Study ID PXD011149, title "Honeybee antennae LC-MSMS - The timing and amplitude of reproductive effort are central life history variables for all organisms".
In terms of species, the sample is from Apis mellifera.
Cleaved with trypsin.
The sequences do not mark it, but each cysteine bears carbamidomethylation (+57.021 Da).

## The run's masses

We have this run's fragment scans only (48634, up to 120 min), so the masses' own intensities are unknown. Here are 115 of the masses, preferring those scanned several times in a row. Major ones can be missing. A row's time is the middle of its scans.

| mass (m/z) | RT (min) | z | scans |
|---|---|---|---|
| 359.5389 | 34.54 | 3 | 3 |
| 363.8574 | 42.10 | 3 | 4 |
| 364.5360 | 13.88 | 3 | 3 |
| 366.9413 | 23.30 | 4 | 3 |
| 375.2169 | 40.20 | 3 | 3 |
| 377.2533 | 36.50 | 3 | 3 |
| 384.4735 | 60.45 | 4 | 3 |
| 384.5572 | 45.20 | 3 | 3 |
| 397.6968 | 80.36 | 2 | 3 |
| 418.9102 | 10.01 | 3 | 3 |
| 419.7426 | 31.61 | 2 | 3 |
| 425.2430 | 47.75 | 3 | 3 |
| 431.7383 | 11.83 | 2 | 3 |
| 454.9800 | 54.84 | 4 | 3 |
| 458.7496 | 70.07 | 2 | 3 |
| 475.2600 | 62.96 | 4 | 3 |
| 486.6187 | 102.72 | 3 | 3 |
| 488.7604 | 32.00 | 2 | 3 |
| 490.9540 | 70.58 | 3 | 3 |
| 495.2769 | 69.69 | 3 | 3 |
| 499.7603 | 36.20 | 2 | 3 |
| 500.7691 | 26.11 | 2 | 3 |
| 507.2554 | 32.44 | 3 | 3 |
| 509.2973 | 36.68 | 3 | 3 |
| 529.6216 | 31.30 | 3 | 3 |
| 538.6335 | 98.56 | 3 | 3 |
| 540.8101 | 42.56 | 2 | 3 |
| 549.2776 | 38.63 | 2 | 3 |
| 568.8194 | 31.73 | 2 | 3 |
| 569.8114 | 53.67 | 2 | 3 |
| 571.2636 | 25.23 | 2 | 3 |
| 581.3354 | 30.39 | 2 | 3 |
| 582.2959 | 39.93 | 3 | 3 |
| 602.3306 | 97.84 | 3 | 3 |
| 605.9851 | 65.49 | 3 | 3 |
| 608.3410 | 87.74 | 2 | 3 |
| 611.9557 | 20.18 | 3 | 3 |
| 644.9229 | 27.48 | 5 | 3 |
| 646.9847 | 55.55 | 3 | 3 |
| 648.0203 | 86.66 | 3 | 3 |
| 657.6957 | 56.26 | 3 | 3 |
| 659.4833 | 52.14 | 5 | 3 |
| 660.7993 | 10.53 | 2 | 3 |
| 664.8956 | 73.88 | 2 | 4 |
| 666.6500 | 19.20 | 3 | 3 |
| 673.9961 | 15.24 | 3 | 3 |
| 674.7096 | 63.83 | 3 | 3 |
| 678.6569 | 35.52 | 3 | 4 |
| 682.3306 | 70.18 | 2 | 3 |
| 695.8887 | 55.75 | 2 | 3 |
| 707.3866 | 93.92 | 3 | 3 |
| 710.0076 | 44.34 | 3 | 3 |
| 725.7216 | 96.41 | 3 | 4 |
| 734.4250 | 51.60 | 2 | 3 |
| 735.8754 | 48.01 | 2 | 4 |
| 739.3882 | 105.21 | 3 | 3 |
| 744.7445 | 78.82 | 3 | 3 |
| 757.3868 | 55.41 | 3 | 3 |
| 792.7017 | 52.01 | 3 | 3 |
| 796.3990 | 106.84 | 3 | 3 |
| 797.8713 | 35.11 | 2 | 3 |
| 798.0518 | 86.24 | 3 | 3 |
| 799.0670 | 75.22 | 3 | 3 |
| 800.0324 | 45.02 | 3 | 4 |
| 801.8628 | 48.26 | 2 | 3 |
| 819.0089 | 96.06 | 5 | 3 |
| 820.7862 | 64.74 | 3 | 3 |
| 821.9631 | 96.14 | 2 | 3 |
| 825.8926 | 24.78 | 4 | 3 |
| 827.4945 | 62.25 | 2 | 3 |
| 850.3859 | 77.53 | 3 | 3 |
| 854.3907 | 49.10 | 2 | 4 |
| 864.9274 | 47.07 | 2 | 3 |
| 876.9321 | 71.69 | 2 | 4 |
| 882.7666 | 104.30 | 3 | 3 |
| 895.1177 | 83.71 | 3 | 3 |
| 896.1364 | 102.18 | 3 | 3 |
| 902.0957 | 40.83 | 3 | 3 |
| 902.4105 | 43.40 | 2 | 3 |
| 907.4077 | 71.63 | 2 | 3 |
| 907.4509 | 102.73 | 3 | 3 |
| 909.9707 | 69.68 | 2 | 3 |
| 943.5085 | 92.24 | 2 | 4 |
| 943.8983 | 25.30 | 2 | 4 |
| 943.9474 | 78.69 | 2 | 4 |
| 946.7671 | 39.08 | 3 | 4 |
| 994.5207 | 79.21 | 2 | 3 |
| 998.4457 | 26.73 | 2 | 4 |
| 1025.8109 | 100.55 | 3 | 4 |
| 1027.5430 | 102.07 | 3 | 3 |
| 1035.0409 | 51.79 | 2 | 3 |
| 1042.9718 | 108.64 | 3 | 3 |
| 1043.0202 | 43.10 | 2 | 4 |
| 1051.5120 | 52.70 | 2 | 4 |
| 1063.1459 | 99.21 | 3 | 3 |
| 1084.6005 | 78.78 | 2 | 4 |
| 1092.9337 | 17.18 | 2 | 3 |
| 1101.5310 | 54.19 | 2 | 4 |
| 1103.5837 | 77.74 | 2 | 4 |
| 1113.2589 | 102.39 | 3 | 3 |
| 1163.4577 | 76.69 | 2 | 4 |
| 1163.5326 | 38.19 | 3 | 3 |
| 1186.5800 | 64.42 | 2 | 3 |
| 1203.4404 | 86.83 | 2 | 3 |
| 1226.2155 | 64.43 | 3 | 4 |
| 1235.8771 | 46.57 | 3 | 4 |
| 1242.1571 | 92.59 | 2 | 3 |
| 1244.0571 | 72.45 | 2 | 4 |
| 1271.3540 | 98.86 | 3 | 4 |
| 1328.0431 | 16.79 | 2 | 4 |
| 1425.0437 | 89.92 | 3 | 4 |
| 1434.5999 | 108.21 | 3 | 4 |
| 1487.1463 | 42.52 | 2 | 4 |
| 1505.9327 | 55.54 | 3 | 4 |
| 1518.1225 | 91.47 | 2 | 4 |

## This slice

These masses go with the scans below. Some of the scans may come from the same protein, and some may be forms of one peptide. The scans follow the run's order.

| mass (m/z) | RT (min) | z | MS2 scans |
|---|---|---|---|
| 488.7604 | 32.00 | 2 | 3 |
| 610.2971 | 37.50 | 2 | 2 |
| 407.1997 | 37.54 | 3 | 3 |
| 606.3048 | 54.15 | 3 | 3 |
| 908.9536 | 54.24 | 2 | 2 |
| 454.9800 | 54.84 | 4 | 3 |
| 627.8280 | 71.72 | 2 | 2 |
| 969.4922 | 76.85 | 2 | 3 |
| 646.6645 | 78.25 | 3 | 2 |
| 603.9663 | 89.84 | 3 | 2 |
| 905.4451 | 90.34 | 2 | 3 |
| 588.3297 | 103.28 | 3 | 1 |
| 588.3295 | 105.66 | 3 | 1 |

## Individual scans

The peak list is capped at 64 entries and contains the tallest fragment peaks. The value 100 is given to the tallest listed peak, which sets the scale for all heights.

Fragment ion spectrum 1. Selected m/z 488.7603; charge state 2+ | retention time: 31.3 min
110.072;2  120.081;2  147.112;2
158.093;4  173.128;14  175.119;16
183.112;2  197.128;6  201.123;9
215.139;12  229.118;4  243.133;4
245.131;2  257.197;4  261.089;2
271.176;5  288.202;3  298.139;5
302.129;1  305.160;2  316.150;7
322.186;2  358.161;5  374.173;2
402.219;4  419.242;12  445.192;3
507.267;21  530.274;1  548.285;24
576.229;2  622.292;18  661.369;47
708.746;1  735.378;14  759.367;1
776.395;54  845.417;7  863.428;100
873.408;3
Call: ISDIEMLR
Assignment confidence: firm, 99%
Protein: Uncharacterized protein LOC413056 (LOC413056, A0A7M7MY60)
Assignments:
158.09  y1-NH3
173.13  a2
175.12  y1
183.11  b2-H2O
201.12  b2
215.14  IE-CO internal
229.12  DI internal
243.13  IE internal
245.13  ML internal
261.09  EM internal
271.18  y2-NH3
288.20  y2
298.14  b3-H2O
316.15  b3
322.19  y5-H2O^2
358.16  DIE internal
374.17  IEM internal
402.22  y3-NH3
419.24  y3
445.19  SDIE internal
530.27  y4-H2O
548.29  y4
661.37  y5
759.37  y6-NH3
776.40  y6
845.42  y7-H2O
863.43  y7

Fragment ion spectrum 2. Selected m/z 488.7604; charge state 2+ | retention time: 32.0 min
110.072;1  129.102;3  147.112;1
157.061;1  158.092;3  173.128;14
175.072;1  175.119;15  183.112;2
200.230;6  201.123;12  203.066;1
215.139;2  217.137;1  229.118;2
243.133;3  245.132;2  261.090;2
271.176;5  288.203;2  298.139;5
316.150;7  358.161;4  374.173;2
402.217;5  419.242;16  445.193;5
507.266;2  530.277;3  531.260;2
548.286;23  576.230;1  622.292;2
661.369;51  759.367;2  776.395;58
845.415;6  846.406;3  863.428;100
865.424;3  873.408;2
The same precursor as scan 1. Recurring here: scan 1's b3, y1, y2, y3, y4, y5, y6 and y7.
Call: ISDIEMLR
Assignment confidence: firm, 99%
Protein: Uncharacterized protein LOC413056 (LOC413056, A0A7M7MY60)
Assignments:
158.09  y1-NH3
173.13  a2
175.07  SD-CO internal
175.12  y1
183.11  b2-H2O
201.12  b2
203.07  SD internal
215.14  IE-CO internal
217.14  ML-CO internal
229.12  DI internal
243.13  IE internal
245.13  ML internal
261.09  EM internal
271.18  y2-NH3
288.20  y2
298.14  b3-H2O
316.15  b3
358.16  DIE internal
374.17  IEM internal
402.22  y3-NH3
419.24  y3
445.19  SDIE internal
530.28  y4-H2O
531.26  y4-NH3
548.29  y4
661.37  y5
759.37  y6-NH3
776.40  y6
845.42  y7-H2O
846.41  y7-NH3
863.43  y7

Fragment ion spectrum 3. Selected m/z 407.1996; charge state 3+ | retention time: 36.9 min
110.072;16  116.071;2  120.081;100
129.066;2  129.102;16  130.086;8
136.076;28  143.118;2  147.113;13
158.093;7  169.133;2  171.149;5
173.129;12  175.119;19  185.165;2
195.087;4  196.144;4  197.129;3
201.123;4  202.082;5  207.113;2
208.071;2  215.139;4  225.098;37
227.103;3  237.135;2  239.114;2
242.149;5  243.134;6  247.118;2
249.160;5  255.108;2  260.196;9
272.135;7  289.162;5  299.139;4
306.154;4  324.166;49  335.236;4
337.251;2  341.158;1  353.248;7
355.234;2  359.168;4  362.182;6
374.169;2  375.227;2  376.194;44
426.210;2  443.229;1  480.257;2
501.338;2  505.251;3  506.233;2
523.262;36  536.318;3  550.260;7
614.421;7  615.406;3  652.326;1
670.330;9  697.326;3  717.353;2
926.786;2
Call: SHVPEFFSNR
Assignment confidence: firm, 99%
Protein: Uncharacterized protein LOC413056 (LOC413056, A0A7M7MY60)
Assignments:
110.07  imm(H)
120.08  imm(F)
158.09  y1-NH3
169.13  VP-CO internal
175.12  y1
197.13  VP internal
202.08  SN internal
225.10  b2
227.10  PE internal
237.14  HV internal
272.14  y2-NH3
289.16  y2
306.15  b3-H2O
324.17  b3
359.17  y3-NH3
374.17  PEF internal
376.19  y3
505.25  y4-H2O
506.23  y4-NH3
523.26  y4
550.26  b5
652.33  y5-H2O
670.33  y5
697.33  b6

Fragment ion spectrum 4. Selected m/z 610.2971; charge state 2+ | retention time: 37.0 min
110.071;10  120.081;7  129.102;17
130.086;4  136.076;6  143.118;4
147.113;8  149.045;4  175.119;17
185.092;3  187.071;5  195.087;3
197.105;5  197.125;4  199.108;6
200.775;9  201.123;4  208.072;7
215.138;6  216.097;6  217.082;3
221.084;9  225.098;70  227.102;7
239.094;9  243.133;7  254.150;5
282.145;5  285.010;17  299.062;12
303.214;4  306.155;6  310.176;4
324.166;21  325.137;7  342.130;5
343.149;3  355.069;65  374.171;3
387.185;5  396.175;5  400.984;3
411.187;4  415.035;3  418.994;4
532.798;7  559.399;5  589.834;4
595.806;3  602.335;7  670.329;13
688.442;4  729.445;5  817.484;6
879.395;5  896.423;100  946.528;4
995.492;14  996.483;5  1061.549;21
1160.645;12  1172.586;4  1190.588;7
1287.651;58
Same neutral mass as scan 3, at another charge and at about the same time. Recurring here: scan 3's b2, b3, y1 and y5.
Call: SHVPEFFSNR
Assignment confidence: good, 90%
Protein: Uncharacterized protein LOC413056 (LOC413056, A0A7M7MY60)
Assignments:
110.07  imm(H)
120.08  imm(F)
175.12  y1
197.11  a2
225.10  b2
306.16  b3-H2O
324.17  b3
374.17  PEF internal
670.33  y5
879.40  y7-NH3
896.42  y7
995.49  y8

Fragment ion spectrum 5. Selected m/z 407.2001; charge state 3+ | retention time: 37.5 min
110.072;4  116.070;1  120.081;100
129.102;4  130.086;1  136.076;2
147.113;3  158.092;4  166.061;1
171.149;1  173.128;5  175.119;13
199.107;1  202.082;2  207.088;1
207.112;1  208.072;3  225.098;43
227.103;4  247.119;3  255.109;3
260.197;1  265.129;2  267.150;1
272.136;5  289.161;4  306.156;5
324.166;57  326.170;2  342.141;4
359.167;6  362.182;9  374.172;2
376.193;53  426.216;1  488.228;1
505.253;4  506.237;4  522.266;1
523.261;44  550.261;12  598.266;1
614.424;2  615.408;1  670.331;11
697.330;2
The same neutral mass as scan 4, at another charge. Recurring here: that scan's b2, b3, y1 and y5.
Call: SHVPEFFSNR
Assignment confidence: firm, 99%
Protein: Uncharacterized protein LOC413056 (LOC413056, A0A7M7MY60)
Assignments:
110.07  imm(H)
120.08  imm(F)
158.09  y1-NH3
175.12  y1
199.11  PE-CO internal
202.08  SN internal
207.09  b2-H2O
225.10  b2
227.10  PE internal
272.14  y2-NH3
289.16  y2
306.16  b3-H2O
324.17  b3
326.17  VPE internal
359.17  y3-NH3
374.17  PEF internal
376.19  y3
505.25  y4-H2O
506.24  y4-NH3
522.27  a5
523.26  y4
550.26  b5
670.33  y5
697.33  b6

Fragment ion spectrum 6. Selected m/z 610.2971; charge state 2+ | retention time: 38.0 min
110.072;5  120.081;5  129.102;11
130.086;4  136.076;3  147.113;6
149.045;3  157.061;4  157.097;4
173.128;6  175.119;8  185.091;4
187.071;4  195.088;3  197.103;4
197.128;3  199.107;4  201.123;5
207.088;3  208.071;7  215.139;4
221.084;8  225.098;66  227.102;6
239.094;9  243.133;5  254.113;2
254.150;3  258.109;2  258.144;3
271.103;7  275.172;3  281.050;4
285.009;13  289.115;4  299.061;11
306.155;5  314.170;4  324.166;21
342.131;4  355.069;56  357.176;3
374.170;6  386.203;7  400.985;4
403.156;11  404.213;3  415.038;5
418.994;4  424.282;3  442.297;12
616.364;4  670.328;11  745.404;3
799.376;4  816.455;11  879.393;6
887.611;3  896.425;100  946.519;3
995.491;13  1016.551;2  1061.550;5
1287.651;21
Same precursor as scan 4. Shared peaks include scan 4's b2, b3, y1, y5, y7 and y8.
Call: SHVPEFFSNR
Assignment confidence: firm, 99%
Protein: Uncharacterized protein LOC413056 (LOC413056, A0A7M7MY60)
Assignments:
110.07  imm(H)
120.08  imm(F)
175.12  y1
197.10  a2
197.13  VP internal
199.11  PE-CO internal
207.09  b2-H2O
225.10  b2
227.10  PE internal
306.16  b3-H2O
324.17  b3
374.17  PEF internal
670.33  y5
799.38  y6
879.39  y7-NH3
896.43  y7
995.49  y8

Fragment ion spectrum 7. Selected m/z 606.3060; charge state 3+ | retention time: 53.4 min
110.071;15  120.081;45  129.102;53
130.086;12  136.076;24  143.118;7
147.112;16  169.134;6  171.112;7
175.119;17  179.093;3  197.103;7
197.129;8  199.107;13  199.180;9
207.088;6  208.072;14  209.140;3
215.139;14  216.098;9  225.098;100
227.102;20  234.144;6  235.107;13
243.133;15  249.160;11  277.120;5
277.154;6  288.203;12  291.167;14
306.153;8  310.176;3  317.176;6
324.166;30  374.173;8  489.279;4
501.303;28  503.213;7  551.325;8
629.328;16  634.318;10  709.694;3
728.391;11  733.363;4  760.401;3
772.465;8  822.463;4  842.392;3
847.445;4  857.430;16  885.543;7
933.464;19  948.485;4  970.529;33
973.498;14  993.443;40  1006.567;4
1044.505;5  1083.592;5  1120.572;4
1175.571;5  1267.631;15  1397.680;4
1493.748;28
Against scan 4, the neutral mass is about 597.32 Da heavier. Recurring here: scan 4's b2 and b3. Moved by the same mass: scan 4's y5 to 1267.63 (y11 here), y7 to 1493.75 (y13 here).
Call: SHVPEFFSNRDPLGSK
Assignment confidence: firm, 99%
Protein: Uncharacterized protein LOC413056 (LOC413056, A0A7M7MY60)
Assignments:
110.07  imm(H)
120.08  imm(F)
129.10  y1-H2O
130.09  y1-NH3
143.12  LG-CO internal
147.11  y1
169.13  VP-CO internal
171.11  LG internal
197.10  a2
197.13  VP internal
199.11  PE-CO internal
207.09  b2-H2O
225.10  b2
227.10  PE internal
234.14  y2
235.11  FS internal
277.12  EF internal
291.17  y3
306.15  b3-H2O
324.17  b3
374.17  PEF internal
501.30  y5
634.32  y11^2
973.50  y9
1120.57  y10
1267.63  y11
1493.75  y13

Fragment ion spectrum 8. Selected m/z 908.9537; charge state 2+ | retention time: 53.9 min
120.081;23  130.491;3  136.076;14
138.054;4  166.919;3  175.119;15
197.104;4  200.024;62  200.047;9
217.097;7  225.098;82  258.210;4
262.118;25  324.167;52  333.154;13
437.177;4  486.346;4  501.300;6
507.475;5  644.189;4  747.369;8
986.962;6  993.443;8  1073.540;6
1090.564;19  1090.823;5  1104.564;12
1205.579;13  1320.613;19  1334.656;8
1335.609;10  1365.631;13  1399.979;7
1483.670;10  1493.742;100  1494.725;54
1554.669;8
The same neutral mass as scan 7, in a different charge state and at about the same time. The peaks in common include scan 7's b2, b3, y5 and y13.
Call: SHVPEFFSNRDPLGSK
Assignment confidence: tentative, 60%
Protein: Uncharacterized protein LOC413056 (LOC413056, A0A7M7MY60), if the peptide is right
Assignments:
120.08  imm(F)
197.10  a2
225.10  b2
324.17  b3
501.30  y5
747.37  y13^2
1493.74  y13

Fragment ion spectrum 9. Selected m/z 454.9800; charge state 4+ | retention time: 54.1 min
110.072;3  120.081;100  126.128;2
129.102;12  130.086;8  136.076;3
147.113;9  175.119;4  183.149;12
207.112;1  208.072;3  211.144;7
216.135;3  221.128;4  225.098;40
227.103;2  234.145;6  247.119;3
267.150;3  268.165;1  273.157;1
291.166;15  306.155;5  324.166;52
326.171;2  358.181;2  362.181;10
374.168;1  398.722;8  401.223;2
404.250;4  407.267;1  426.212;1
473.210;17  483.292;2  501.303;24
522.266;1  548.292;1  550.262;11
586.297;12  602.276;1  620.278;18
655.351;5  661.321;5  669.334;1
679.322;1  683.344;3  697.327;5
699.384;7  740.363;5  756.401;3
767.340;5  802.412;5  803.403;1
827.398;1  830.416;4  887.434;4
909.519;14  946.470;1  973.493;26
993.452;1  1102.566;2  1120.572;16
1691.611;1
Same neutral mass as scan 7, at another charge. Recurring here: scan 7's b2, b3, y1, y2, y3, y5 and y10.
Call: SHVPEFFSNRDPLGSK
Assignment confidence: firm, 99%
Protein: Uncharacterized protein LOC413056 (LOC413056, A0A7M7MY60)
Assignments:
110.07  imm(H)
120.08  imm(F)
129.10  y1-H2O
130.09  y1-NH3
147.11  y1
183.15  PL-CO internal
211.14  PL internal
216.14  y2-H2O
225.10  b2
227.10  PE internal
234.15  y2
268.17  PLG internal
273.16  y3-H2O
291.17  y3
306.16  b3-H2O
324.17  b3
326.17  VPE internal
358.18  SNR internal
374.17  PEF internal
404.25  y4
473.21  SNRD internal
483.29  y5-H2O
501.30  y5
522.27  a5
550.26  b5
669.33  a6
679.32  b6-H2O
697.33  b6
1102.57  y10-H2O
1120.57  y10

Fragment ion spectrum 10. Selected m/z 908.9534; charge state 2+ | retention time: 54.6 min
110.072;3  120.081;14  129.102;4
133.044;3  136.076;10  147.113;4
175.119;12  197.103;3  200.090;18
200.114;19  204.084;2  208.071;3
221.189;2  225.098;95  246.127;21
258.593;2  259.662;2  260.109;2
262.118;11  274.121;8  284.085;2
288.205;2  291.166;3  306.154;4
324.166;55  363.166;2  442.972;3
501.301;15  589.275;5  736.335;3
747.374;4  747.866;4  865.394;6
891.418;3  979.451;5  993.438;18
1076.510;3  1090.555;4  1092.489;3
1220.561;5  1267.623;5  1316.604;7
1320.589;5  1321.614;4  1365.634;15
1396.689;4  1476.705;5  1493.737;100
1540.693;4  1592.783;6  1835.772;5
The same neutral mass as scan 9, in a different charge state and at about the same time. The peaks in common include scan 9's b2, b3, y1, y3 and y5.
Call: SHVPEFFSNRDPLGSK
Assignment confidence: good, 90%
Protein: Uncharacterized protein LOC413056 (LOC413056, A0A7M7MY60)
Assignments:
110.07  imm(H)
120.08  imm(F)
129.10  y1-H2O
147.11  y1
197.10  a2
225.10  b2
291.17  y3
306.15  b3-H2O
324.17  b3
501.30  y5
747.37  y13^2
1267.62  y11
1316.60  b11
1396.69  y12
1476.71  y13-NH3
1493.74  y13
1592.78  y14

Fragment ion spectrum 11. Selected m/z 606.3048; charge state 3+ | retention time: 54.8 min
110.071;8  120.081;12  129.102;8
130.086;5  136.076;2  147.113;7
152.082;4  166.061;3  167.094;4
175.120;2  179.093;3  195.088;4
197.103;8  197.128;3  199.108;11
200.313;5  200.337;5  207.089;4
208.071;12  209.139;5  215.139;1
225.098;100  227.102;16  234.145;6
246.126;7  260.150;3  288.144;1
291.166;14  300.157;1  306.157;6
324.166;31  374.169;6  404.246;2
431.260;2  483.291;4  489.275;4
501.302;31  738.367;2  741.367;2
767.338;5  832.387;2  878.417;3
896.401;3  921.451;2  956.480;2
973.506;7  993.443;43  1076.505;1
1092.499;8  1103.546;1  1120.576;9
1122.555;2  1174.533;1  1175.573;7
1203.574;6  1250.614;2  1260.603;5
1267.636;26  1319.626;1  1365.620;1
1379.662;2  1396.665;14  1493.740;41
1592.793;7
Same neutral mass as scan 10, at another charge and at about the same time. Recurring here: that scan's b2, b3, y1, y3, y5, y11, y13 and y14.
Call: SHVPEFFSNRDPLGSK
Assignment confidence: firm, 99%
Protein: Uncharacterized protein LOC413056 (LOC413056, A0A7M7MY60)
Assignments:
110.07  imm(H)
120.08  imm(F)
129.10  y1-H2O
130.09  y1-NH3
147.11  y1
197.10  a2
197.13  VP internal
199.11  PE-CO internal
207.09  b2-H2O
225.10  b2
227.10  PE internal
234.15  y2
291.17  y3
300.16  y6-NH3^2
306.16  b3-H2O
324.17  b3
374.17  PEF internal
404.25  y4
483.29  y5-H2O
501.30  y5
738.37  y13-H2O^2
956.48  y9-NH3
973.51  y9
1103.55  y10-NH3
1120.58  y10
1250.61  y11-NH3
1267.64  y11
1379.66  y12-NH3
1493.74  y13
1592.79  y14

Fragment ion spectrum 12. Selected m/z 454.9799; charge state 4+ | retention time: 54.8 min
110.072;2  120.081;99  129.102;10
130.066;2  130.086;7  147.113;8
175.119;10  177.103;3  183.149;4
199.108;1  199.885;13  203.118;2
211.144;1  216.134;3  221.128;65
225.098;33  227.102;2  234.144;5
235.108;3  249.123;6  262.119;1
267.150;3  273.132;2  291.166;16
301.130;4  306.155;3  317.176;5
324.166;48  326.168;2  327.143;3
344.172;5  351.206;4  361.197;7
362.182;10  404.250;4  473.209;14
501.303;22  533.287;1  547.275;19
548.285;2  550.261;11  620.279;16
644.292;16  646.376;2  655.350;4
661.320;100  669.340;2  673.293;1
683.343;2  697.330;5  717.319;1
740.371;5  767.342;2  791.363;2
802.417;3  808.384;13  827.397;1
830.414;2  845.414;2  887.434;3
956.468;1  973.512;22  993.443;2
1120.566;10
Same precursor as scan 9. The peaks in common include that scan's b5, b6, y1, y2, y3, y4, y5 and y10.
Call: SHVPEFFSNRDPLGSK
Assignment confidence: firm, 99%
Protein: Uncharacterized protein LOC413056 (LOC413056, A0A7M7MY60)
Assignments:
110.07  imm(H)
120.08  imm(F)
129.10  y1-H2O
130.09  y1-NH3
147.11  y1
183.15  PL-CO internal
199.11  PE-CO internal
211.14  PL internal
216.13  y2-H2O
225.10  b2
227.10  PE internal
234.14  y2
235.11  FS internal
291.17  y3
306.16  b3-H2O
324.17  b3
326.17  VPE internal
404.25  y4
473.21  SNRD internal
501.30  y5
550.26  b5
697.33  b6
973.51  y9
1120.57  y10

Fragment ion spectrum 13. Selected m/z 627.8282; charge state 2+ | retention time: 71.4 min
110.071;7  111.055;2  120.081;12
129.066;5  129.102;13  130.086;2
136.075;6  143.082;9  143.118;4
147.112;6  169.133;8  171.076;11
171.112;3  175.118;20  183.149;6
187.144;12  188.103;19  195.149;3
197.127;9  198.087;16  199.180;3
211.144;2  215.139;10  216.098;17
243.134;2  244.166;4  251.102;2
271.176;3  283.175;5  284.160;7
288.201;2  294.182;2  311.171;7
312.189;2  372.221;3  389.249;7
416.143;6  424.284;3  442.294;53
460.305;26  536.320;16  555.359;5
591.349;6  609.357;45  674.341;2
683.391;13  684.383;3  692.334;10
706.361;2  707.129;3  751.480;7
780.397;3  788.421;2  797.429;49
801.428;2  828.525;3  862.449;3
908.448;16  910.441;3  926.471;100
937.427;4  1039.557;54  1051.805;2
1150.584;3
Call: NTIENFFTIR
Assignment confidence: firm, 99%
Protein: Uncharacterized protein LOC413056 (LOC413056, A0A7M7MY60)
Assignments:
120.08  imm(F)
175.12  y1
187.14  TI-CO internal
188.10  a2
197.13  TI-H2O internal
198.09  b2-H2O
215.14  TI internal
216.10  b2
243.13  IE internal
271.18  y2-NH3
288.20  y2
311.17  b3-H2O
372.22  y3-NH3
389.25  y3
536.32  y4
683.39  y5
780.40  y6-NH3
797.43  y6
908.45  y7-H2O
926.47  y7
1039.56  y8

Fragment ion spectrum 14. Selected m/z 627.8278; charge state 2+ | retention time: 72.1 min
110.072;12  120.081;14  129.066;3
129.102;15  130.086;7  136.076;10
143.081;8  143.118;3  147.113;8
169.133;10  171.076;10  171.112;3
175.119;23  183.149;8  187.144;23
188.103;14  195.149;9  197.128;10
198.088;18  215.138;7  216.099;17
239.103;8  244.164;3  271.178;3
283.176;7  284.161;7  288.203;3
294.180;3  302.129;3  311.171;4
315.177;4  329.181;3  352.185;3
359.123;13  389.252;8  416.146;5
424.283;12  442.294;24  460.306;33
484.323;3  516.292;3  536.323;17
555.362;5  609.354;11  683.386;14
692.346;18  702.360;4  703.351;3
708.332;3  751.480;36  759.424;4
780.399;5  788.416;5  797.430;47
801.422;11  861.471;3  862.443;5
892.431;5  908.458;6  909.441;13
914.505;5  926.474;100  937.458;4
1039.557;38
The same precursor as scan 13. The peaks in common include that scan's y1, y2, y3, y4, y5, y6, y7 and y8.
Call: NTIENFFTIR
Assignment confidence: firm, 99%
Protein: Uncharacterized protein LOC413056 (LOC413056, A0A7M7MY60)
Assignments:
120.08  imm(F)
175.12  y1
187.14  TI-CO internal
188.10  a2
197.13  TI-H2O internal
198.09  b2-H2O
215.14  TI internal
216.10  b2
271.18  y2-NH3
288.20  y2
311.17  b3-H2O
329.18  b3
389.25  y3
536.32  y4
683.39  y5
780.40  y6-NH3
797.43  y6
908.46  y7-H2O
909.44  y7-NH3
926.47  y7
1039.56  y8

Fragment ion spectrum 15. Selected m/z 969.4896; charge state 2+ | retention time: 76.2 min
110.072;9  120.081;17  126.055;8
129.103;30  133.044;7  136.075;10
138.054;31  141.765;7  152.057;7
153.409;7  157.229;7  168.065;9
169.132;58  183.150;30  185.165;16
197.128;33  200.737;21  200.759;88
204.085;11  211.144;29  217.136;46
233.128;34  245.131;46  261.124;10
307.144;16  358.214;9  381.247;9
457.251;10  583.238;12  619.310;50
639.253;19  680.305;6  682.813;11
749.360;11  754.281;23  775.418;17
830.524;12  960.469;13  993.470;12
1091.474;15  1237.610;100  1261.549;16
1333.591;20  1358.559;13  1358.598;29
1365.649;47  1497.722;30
Call: MIPVPYPFSMEEELKK
Assignment confidence: good, 90%
Protein: Uncharacterized protein LOC413056 (LOC413056, A0A7M7MY60)
Assignments:
120.08  imm(F)
129.10  y1-H2O
136.08  imm(Y)
217.14  a2
245.13  b2
619.31  y10^2
749.36  y12^2
775.42  y6
1237.61  y10
1497.72  y12

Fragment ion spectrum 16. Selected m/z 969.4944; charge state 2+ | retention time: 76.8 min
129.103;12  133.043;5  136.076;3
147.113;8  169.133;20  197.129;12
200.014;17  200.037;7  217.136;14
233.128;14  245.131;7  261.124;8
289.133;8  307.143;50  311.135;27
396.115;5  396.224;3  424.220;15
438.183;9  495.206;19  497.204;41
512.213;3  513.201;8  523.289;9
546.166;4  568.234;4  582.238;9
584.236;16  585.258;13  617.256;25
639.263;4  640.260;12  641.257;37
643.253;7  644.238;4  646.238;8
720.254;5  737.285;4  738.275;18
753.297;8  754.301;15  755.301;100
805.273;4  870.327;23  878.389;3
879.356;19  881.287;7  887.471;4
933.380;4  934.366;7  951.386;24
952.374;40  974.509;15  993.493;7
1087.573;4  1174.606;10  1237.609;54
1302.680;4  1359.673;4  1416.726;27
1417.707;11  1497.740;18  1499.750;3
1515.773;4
Same precursor as scan 15. Shared peaks include scan 15's b2, y10 and y12.
Call: MIPVPYPFSMEEELKK
Assignment confidence: good, 90%
Protein: Uncharacterized protein LOC413056 (LOC413056, A0A7M7MY60)
Assignments:
129.10  y1-H2O
136.08  imm(Y)
147.11  y1
217.14  a2
245.13  b2
993.49  y8
1237.61  y10
1497.74  y12

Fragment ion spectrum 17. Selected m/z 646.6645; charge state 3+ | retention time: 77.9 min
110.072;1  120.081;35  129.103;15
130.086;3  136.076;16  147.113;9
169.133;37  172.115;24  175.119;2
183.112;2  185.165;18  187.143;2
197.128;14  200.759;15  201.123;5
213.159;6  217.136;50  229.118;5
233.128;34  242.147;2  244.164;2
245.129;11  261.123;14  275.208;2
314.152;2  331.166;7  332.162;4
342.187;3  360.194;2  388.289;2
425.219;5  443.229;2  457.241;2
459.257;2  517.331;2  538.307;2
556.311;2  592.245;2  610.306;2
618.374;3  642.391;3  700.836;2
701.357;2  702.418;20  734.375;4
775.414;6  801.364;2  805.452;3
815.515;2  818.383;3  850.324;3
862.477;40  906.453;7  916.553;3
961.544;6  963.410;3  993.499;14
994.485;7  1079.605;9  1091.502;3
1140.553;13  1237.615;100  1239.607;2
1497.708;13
Same neutral mass as scan 16, at another charge. Recurring here: scan 16's b2, y1, y8, y10 and y12.
Call: MIPVPYPFSMEEELKK
Assignment confidence: firm, 99%
Protein: Uncharacterized protein LOC413056 (LOC413056, A0A7M7MY60)
Assignments:
120.08  imm(F)
129.10  y1-H2O
130.09  y1-NH3
136.08  imm(Y)
147.11  y1
169.13  PV-CO internal
197.13  PV internal
217.14  a2
233.13  PY-CO internal
245.13  b2
261.12  PY internal
275.21  y2
342.19  b3
388.29  y3
457.24  PVPY internal
517.33  y4
538.31  b5
610.31  y10-H2O^2
700.84  y11^2
701.36  b6
775.41  y6
906.45  y7
993.50  y8
1140.55  y9
1237.62  y10
1497.71  y12

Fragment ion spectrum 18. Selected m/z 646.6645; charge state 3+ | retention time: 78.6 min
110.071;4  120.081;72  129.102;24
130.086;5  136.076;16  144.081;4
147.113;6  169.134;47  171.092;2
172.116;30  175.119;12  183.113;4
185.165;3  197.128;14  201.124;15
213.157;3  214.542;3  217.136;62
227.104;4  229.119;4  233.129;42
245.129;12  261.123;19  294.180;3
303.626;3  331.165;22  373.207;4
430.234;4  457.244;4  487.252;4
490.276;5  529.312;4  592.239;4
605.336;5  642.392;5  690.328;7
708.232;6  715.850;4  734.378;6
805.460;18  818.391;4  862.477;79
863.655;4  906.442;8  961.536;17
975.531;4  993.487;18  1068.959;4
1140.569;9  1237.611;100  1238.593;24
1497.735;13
Same precursor as scan 17. Shared peaks include scan 17's b2, y1, y8, y9, y10 and y12.
Call: MIPVPYPFSMEEELKK
Assignment confidence: good, 90%
Protein: Uncharacterized protein LOC413056 (LOC413056, A0A7M7MY60)
Assignments:
120.08  imm(F)
129.10  y1-H2O
130.09  y1-NH3
136.08  imm(Y)
147.11  y1
217.14  a2
245.13  b2
294.18  PVP internal
457.24  PVPY internal
993.49  y8
1140.57  y9
1237.61  y10
1497.74  y12

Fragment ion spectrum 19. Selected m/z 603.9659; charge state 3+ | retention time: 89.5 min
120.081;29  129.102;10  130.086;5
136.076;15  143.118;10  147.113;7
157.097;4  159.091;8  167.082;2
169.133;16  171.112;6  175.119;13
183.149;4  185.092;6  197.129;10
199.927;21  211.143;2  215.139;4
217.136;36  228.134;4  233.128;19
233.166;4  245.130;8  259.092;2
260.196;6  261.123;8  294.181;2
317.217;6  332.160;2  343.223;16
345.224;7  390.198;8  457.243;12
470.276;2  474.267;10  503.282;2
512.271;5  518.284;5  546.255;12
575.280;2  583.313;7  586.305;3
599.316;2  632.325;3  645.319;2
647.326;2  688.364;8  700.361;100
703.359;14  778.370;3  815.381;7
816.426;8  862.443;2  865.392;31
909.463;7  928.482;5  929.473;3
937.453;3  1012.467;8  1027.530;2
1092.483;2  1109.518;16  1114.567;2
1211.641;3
Relative to scan 15, this peptide measures about 128.09 Da lighter. Recurring here: that scan's b2. Moved by the same mass: that scan's y6 to 647.33 (y5 here), y10 to 1109.52 (y9 here).
Call: MIPVPYPFSMEEELK
Assignment confidence: firm, 99%
Protein: Uncharacterized protein LOC413056 (LOC413056, A0A7M7MY60)
Assignments:
120.08  imm(F)
129.10  y1-H2O
130.09  y1-NH3
136.08  imm(Y)
147.11  y1
217.14  a2
245.13  b2
260.20  y2
294.18  PVP internal
332.16  PFS internal
457.24  PVPY internal
518.28  y4
546.26  y9-H2O^2
647.33  y5
778.37  y6
865.39  y7
1012.47  y8
1092.48  y9-NH3
1109.52  y9
Likely interfering peptide: GLLWEPSVLDPEEGIR/3 at m/z 603.98, with b2 171.11, y1 175.12, y3 345.22, b4 470.28, y4 474.27, b5 599.32, y6 700.36, y10 1114.57

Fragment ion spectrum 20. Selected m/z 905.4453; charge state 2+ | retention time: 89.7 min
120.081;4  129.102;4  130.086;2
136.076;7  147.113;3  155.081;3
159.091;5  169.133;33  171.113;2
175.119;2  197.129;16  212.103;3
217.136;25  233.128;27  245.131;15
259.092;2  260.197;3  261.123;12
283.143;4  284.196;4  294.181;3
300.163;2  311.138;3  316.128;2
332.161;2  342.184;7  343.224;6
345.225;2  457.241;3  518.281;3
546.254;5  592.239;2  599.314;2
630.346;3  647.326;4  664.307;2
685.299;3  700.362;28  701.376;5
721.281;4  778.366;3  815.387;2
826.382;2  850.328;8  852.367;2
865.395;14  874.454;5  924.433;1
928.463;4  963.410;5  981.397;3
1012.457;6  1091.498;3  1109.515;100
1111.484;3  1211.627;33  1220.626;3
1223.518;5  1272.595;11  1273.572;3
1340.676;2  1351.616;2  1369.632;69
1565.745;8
The same neutral mass as scan 19, in a different charge state and at about the same time. Recurring here: that scan's y1, y2, y4, y5, y6, y7, y8 and y9.
Call: MIPVPYPFSMEEELK
Assignment confidence: firm, 99%
Protein: Uncharacterized protein LOC413056 (LOC413056, A0A7M7MY60)
Assignments:
120.08  imm(F)
129.10  y1-H2O
130.09  y1-NH3
136.08  imm(Y)
147.11  y1
169.13  PV-CO internal
197.13  PV internal
217.14  a2
233.13  PY-CO internal
245.13  b2
259.09  EE internal
260.20  y2
261.12  PY internal
294.18  PVP internal
332.16  PFS internal
342.18  b3
457.24  PVPY internal
518.28  y4
546.25  y9-H2O^2
592.24  PFSME internal
647.33  y5
701.38  b6
721.28  PFSMEE internal
778.37  y6
865.40  y7
1012.46  y8
1091.50  y9-H2O
1109.52  y9
1272.60  y10
1351.62  y11-H2O
1369.63  y11
1565.75  y13
Likely interfering peptide: GLLWEPSVLDPEEGIR/2 at m/z 905.47, with b2 171.11, y1 175.12, b3 284.20, y3 345.23, b5 599.31, y6 700.36, y7 815.39, y11 1211.63, y12 1340.68

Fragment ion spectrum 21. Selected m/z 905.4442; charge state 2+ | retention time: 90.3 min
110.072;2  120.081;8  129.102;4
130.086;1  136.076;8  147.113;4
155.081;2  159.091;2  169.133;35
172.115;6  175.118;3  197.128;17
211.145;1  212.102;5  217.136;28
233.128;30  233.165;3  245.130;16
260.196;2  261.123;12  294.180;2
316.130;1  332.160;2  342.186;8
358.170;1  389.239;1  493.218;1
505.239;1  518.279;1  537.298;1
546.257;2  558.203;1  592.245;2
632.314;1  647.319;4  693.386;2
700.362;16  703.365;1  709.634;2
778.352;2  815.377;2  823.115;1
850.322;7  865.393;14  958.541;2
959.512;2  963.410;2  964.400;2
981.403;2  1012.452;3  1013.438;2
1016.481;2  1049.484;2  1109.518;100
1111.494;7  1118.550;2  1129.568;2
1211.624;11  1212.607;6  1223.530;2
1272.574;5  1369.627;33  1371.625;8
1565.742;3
The same neutral mass as scan 19, at another charge. Shared peaks include that scan's y1, y2, y4, y5, y6, y7, y8 and y9.
Call: MIPVPYPFSMEEELK
Assignment confidence: firm, 99%
Protein: Uncharacterized protein LOC413056 (LOC413056, A0A7M7MY60)
Assignments:
120.08  imm(F)
129.10  y1-H2O
130.09  y1-NH3
136.08  imm(Y)
147.11  y1
169.13  PV-CO internal
197.13  PV internal
211.15  IP internal
217.14  a2
233.13  PY-CO internal
245.13  b2
260.20  y2
261.12  PY internal
294.18  PVP internal
332.16  PFS internal
342.19  b3
389.24  y3
505.24  PYPF internal
518.28  y4
546.26  y9-H2O^2
647.32  y5
778.35  y6
865.39  y7
1012.45  y8
1109.52  y9
1272.57  y10
1369.63  y11
1565.74  y13

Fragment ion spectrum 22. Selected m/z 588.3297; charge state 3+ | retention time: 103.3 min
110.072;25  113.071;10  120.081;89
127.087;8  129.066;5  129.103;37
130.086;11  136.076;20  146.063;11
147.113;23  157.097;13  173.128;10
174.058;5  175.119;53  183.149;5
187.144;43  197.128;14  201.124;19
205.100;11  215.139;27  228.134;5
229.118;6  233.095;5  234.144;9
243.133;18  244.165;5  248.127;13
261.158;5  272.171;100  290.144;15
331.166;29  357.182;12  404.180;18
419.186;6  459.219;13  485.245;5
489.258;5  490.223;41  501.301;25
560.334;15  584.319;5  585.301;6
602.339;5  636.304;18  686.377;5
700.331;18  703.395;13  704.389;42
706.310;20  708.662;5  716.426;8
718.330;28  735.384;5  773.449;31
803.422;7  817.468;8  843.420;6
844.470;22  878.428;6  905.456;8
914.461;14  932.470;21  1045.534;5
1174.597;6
Call: QIFNVVFATELPGLSK
Assignment confidence: good, 90%
Protein: Uncharacterized protein LOC413056 (LOC413056, A0A7M7MY60)
Assignments:
120.08  imm(F)
129.10  y1-H2O
130.09  y1-NH3
147.11  y1
234.14  y2
485.25  b4-H2O
501.30  y5
584.32  b5-H2O
585.30  b5-NH3
844.47  y8
Likely interfering peptide: KLAFVEDELEVAEDR/3 at m/z 588.30, with y1 175.12, y2 290.14, y3 419.19, y4 490.22, b8 932.47, b10 1174.60

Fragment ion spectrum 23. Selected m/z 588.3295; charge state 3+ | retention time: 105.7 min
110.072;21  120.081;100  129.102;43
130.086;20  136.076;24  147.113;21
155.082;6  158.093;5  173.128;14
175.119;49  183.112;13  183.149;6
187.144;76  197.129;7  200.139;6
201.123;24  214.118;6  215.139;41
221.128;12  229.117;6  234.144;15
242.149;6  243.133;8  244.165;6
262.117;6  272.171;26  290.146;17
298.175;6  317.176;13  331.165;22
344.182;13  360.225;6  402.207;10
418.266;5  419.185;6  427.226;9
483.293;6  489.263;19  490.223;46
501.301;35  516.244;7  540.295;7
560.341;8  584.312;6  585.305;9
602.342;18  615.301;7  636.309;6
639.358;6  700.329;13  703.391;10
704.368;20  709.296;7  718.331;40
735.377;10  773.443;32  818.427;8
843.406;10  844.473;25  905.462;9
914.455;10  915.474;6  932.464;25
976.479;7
Same precursor as scan 22, but 2 min later. The peaks in common include scan 22's y1, y2, y5 and y8.
Call: QIFNVVFATELPGLSK
Assignment confidence: good, 90%
Protein: Uncharacterized protein LOC413056 (LOC413056, A0A7M7MY60)
Assignments:
120.08  imm(F)
129.10  y1-H2O
130.09  y1-NH3
147.11  y1
234.14  y2
242.15  b2
344.18  TEL internal
483.29  y5-H2O
501.30  y5
584.31  b5-H2O
585.31  b5-NH3
844.47  y8

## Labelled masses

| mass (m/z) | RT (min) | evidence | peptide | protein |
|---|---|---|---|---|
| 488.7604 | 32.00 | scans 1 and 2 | ISDIEMLR | Uncharacterized protein LOC413056 (A0A7M7MY60) |
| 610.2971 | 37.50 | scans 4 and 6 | SHVPEFFSNR | Uncharacterized protein LOC413056 (A0A7M7MY60) |
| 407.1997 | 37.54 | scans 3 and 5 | SHVPEFFSNR | Uncharacterized protein LOC413056 (A0A7M7MY60) |
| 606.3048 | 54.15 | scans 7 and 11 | SHVPEFFSNRDPLGSK | Uncharacterized protein LOC413056 (A0A7M7MY60) |
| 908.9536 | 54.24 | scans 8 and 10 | SHVPEFFSNRDPLGSK | Uncharacterized protein LOC413056 (A0A7M7MY60) |
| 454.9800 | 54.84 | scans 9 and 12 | SHVPEFFSNRDPLGSK | Uncharacterized protein LOC413056 (A0A7M7MY60) |
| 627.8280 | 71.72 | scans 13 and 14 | NTIENFFTIR | Uncharacterized protein LOC413056 (A0A7M7MY60) |
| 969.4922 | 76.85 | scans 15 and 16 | MIPVPYPFSMEEELKK | Uncharacterized protein LOC413056 (A0A7M7MY60) |
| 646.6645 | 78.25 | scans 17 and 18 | MIPVPYPFSMEEELKK | Uncharacterized protein LOC413056 (A0A7M7MY60) |
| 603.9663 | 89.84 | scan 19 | MIPVPYPFSMEEELK | Uncharacterized protein LOC413056 (A0A7M7MY60) |
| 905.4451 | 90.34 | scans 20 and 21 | MIPVPYPFSMEEELK | Uncharacterized protein LOC413056 (A0A7M7MY60) |
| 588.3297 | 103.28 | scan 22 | QIFNVVFATELPGLSK | Uncharacterized protein LOC413056 (A0A7M7MY60) |
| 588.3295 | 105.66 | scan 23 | QIFNVVFATELPGLSK | Uncharacterized protein LOC413056 (A0A7M7MY60) |

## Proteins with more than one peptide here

- Scans 1, 2, 3, 4, 5, 6, 7, 9, 10, 11, 12, 13, 14, 15, 16, 17, 18, 19, 20, 21, 22 and 23: 7 peptides of Uncharacterized protein LOC413056 (LOC413056, A0A7M7MY60). These scans cover residues 88-103, 109-116, 149-174 and 178-193 of its 717 residues. Scan 8 may belong here too.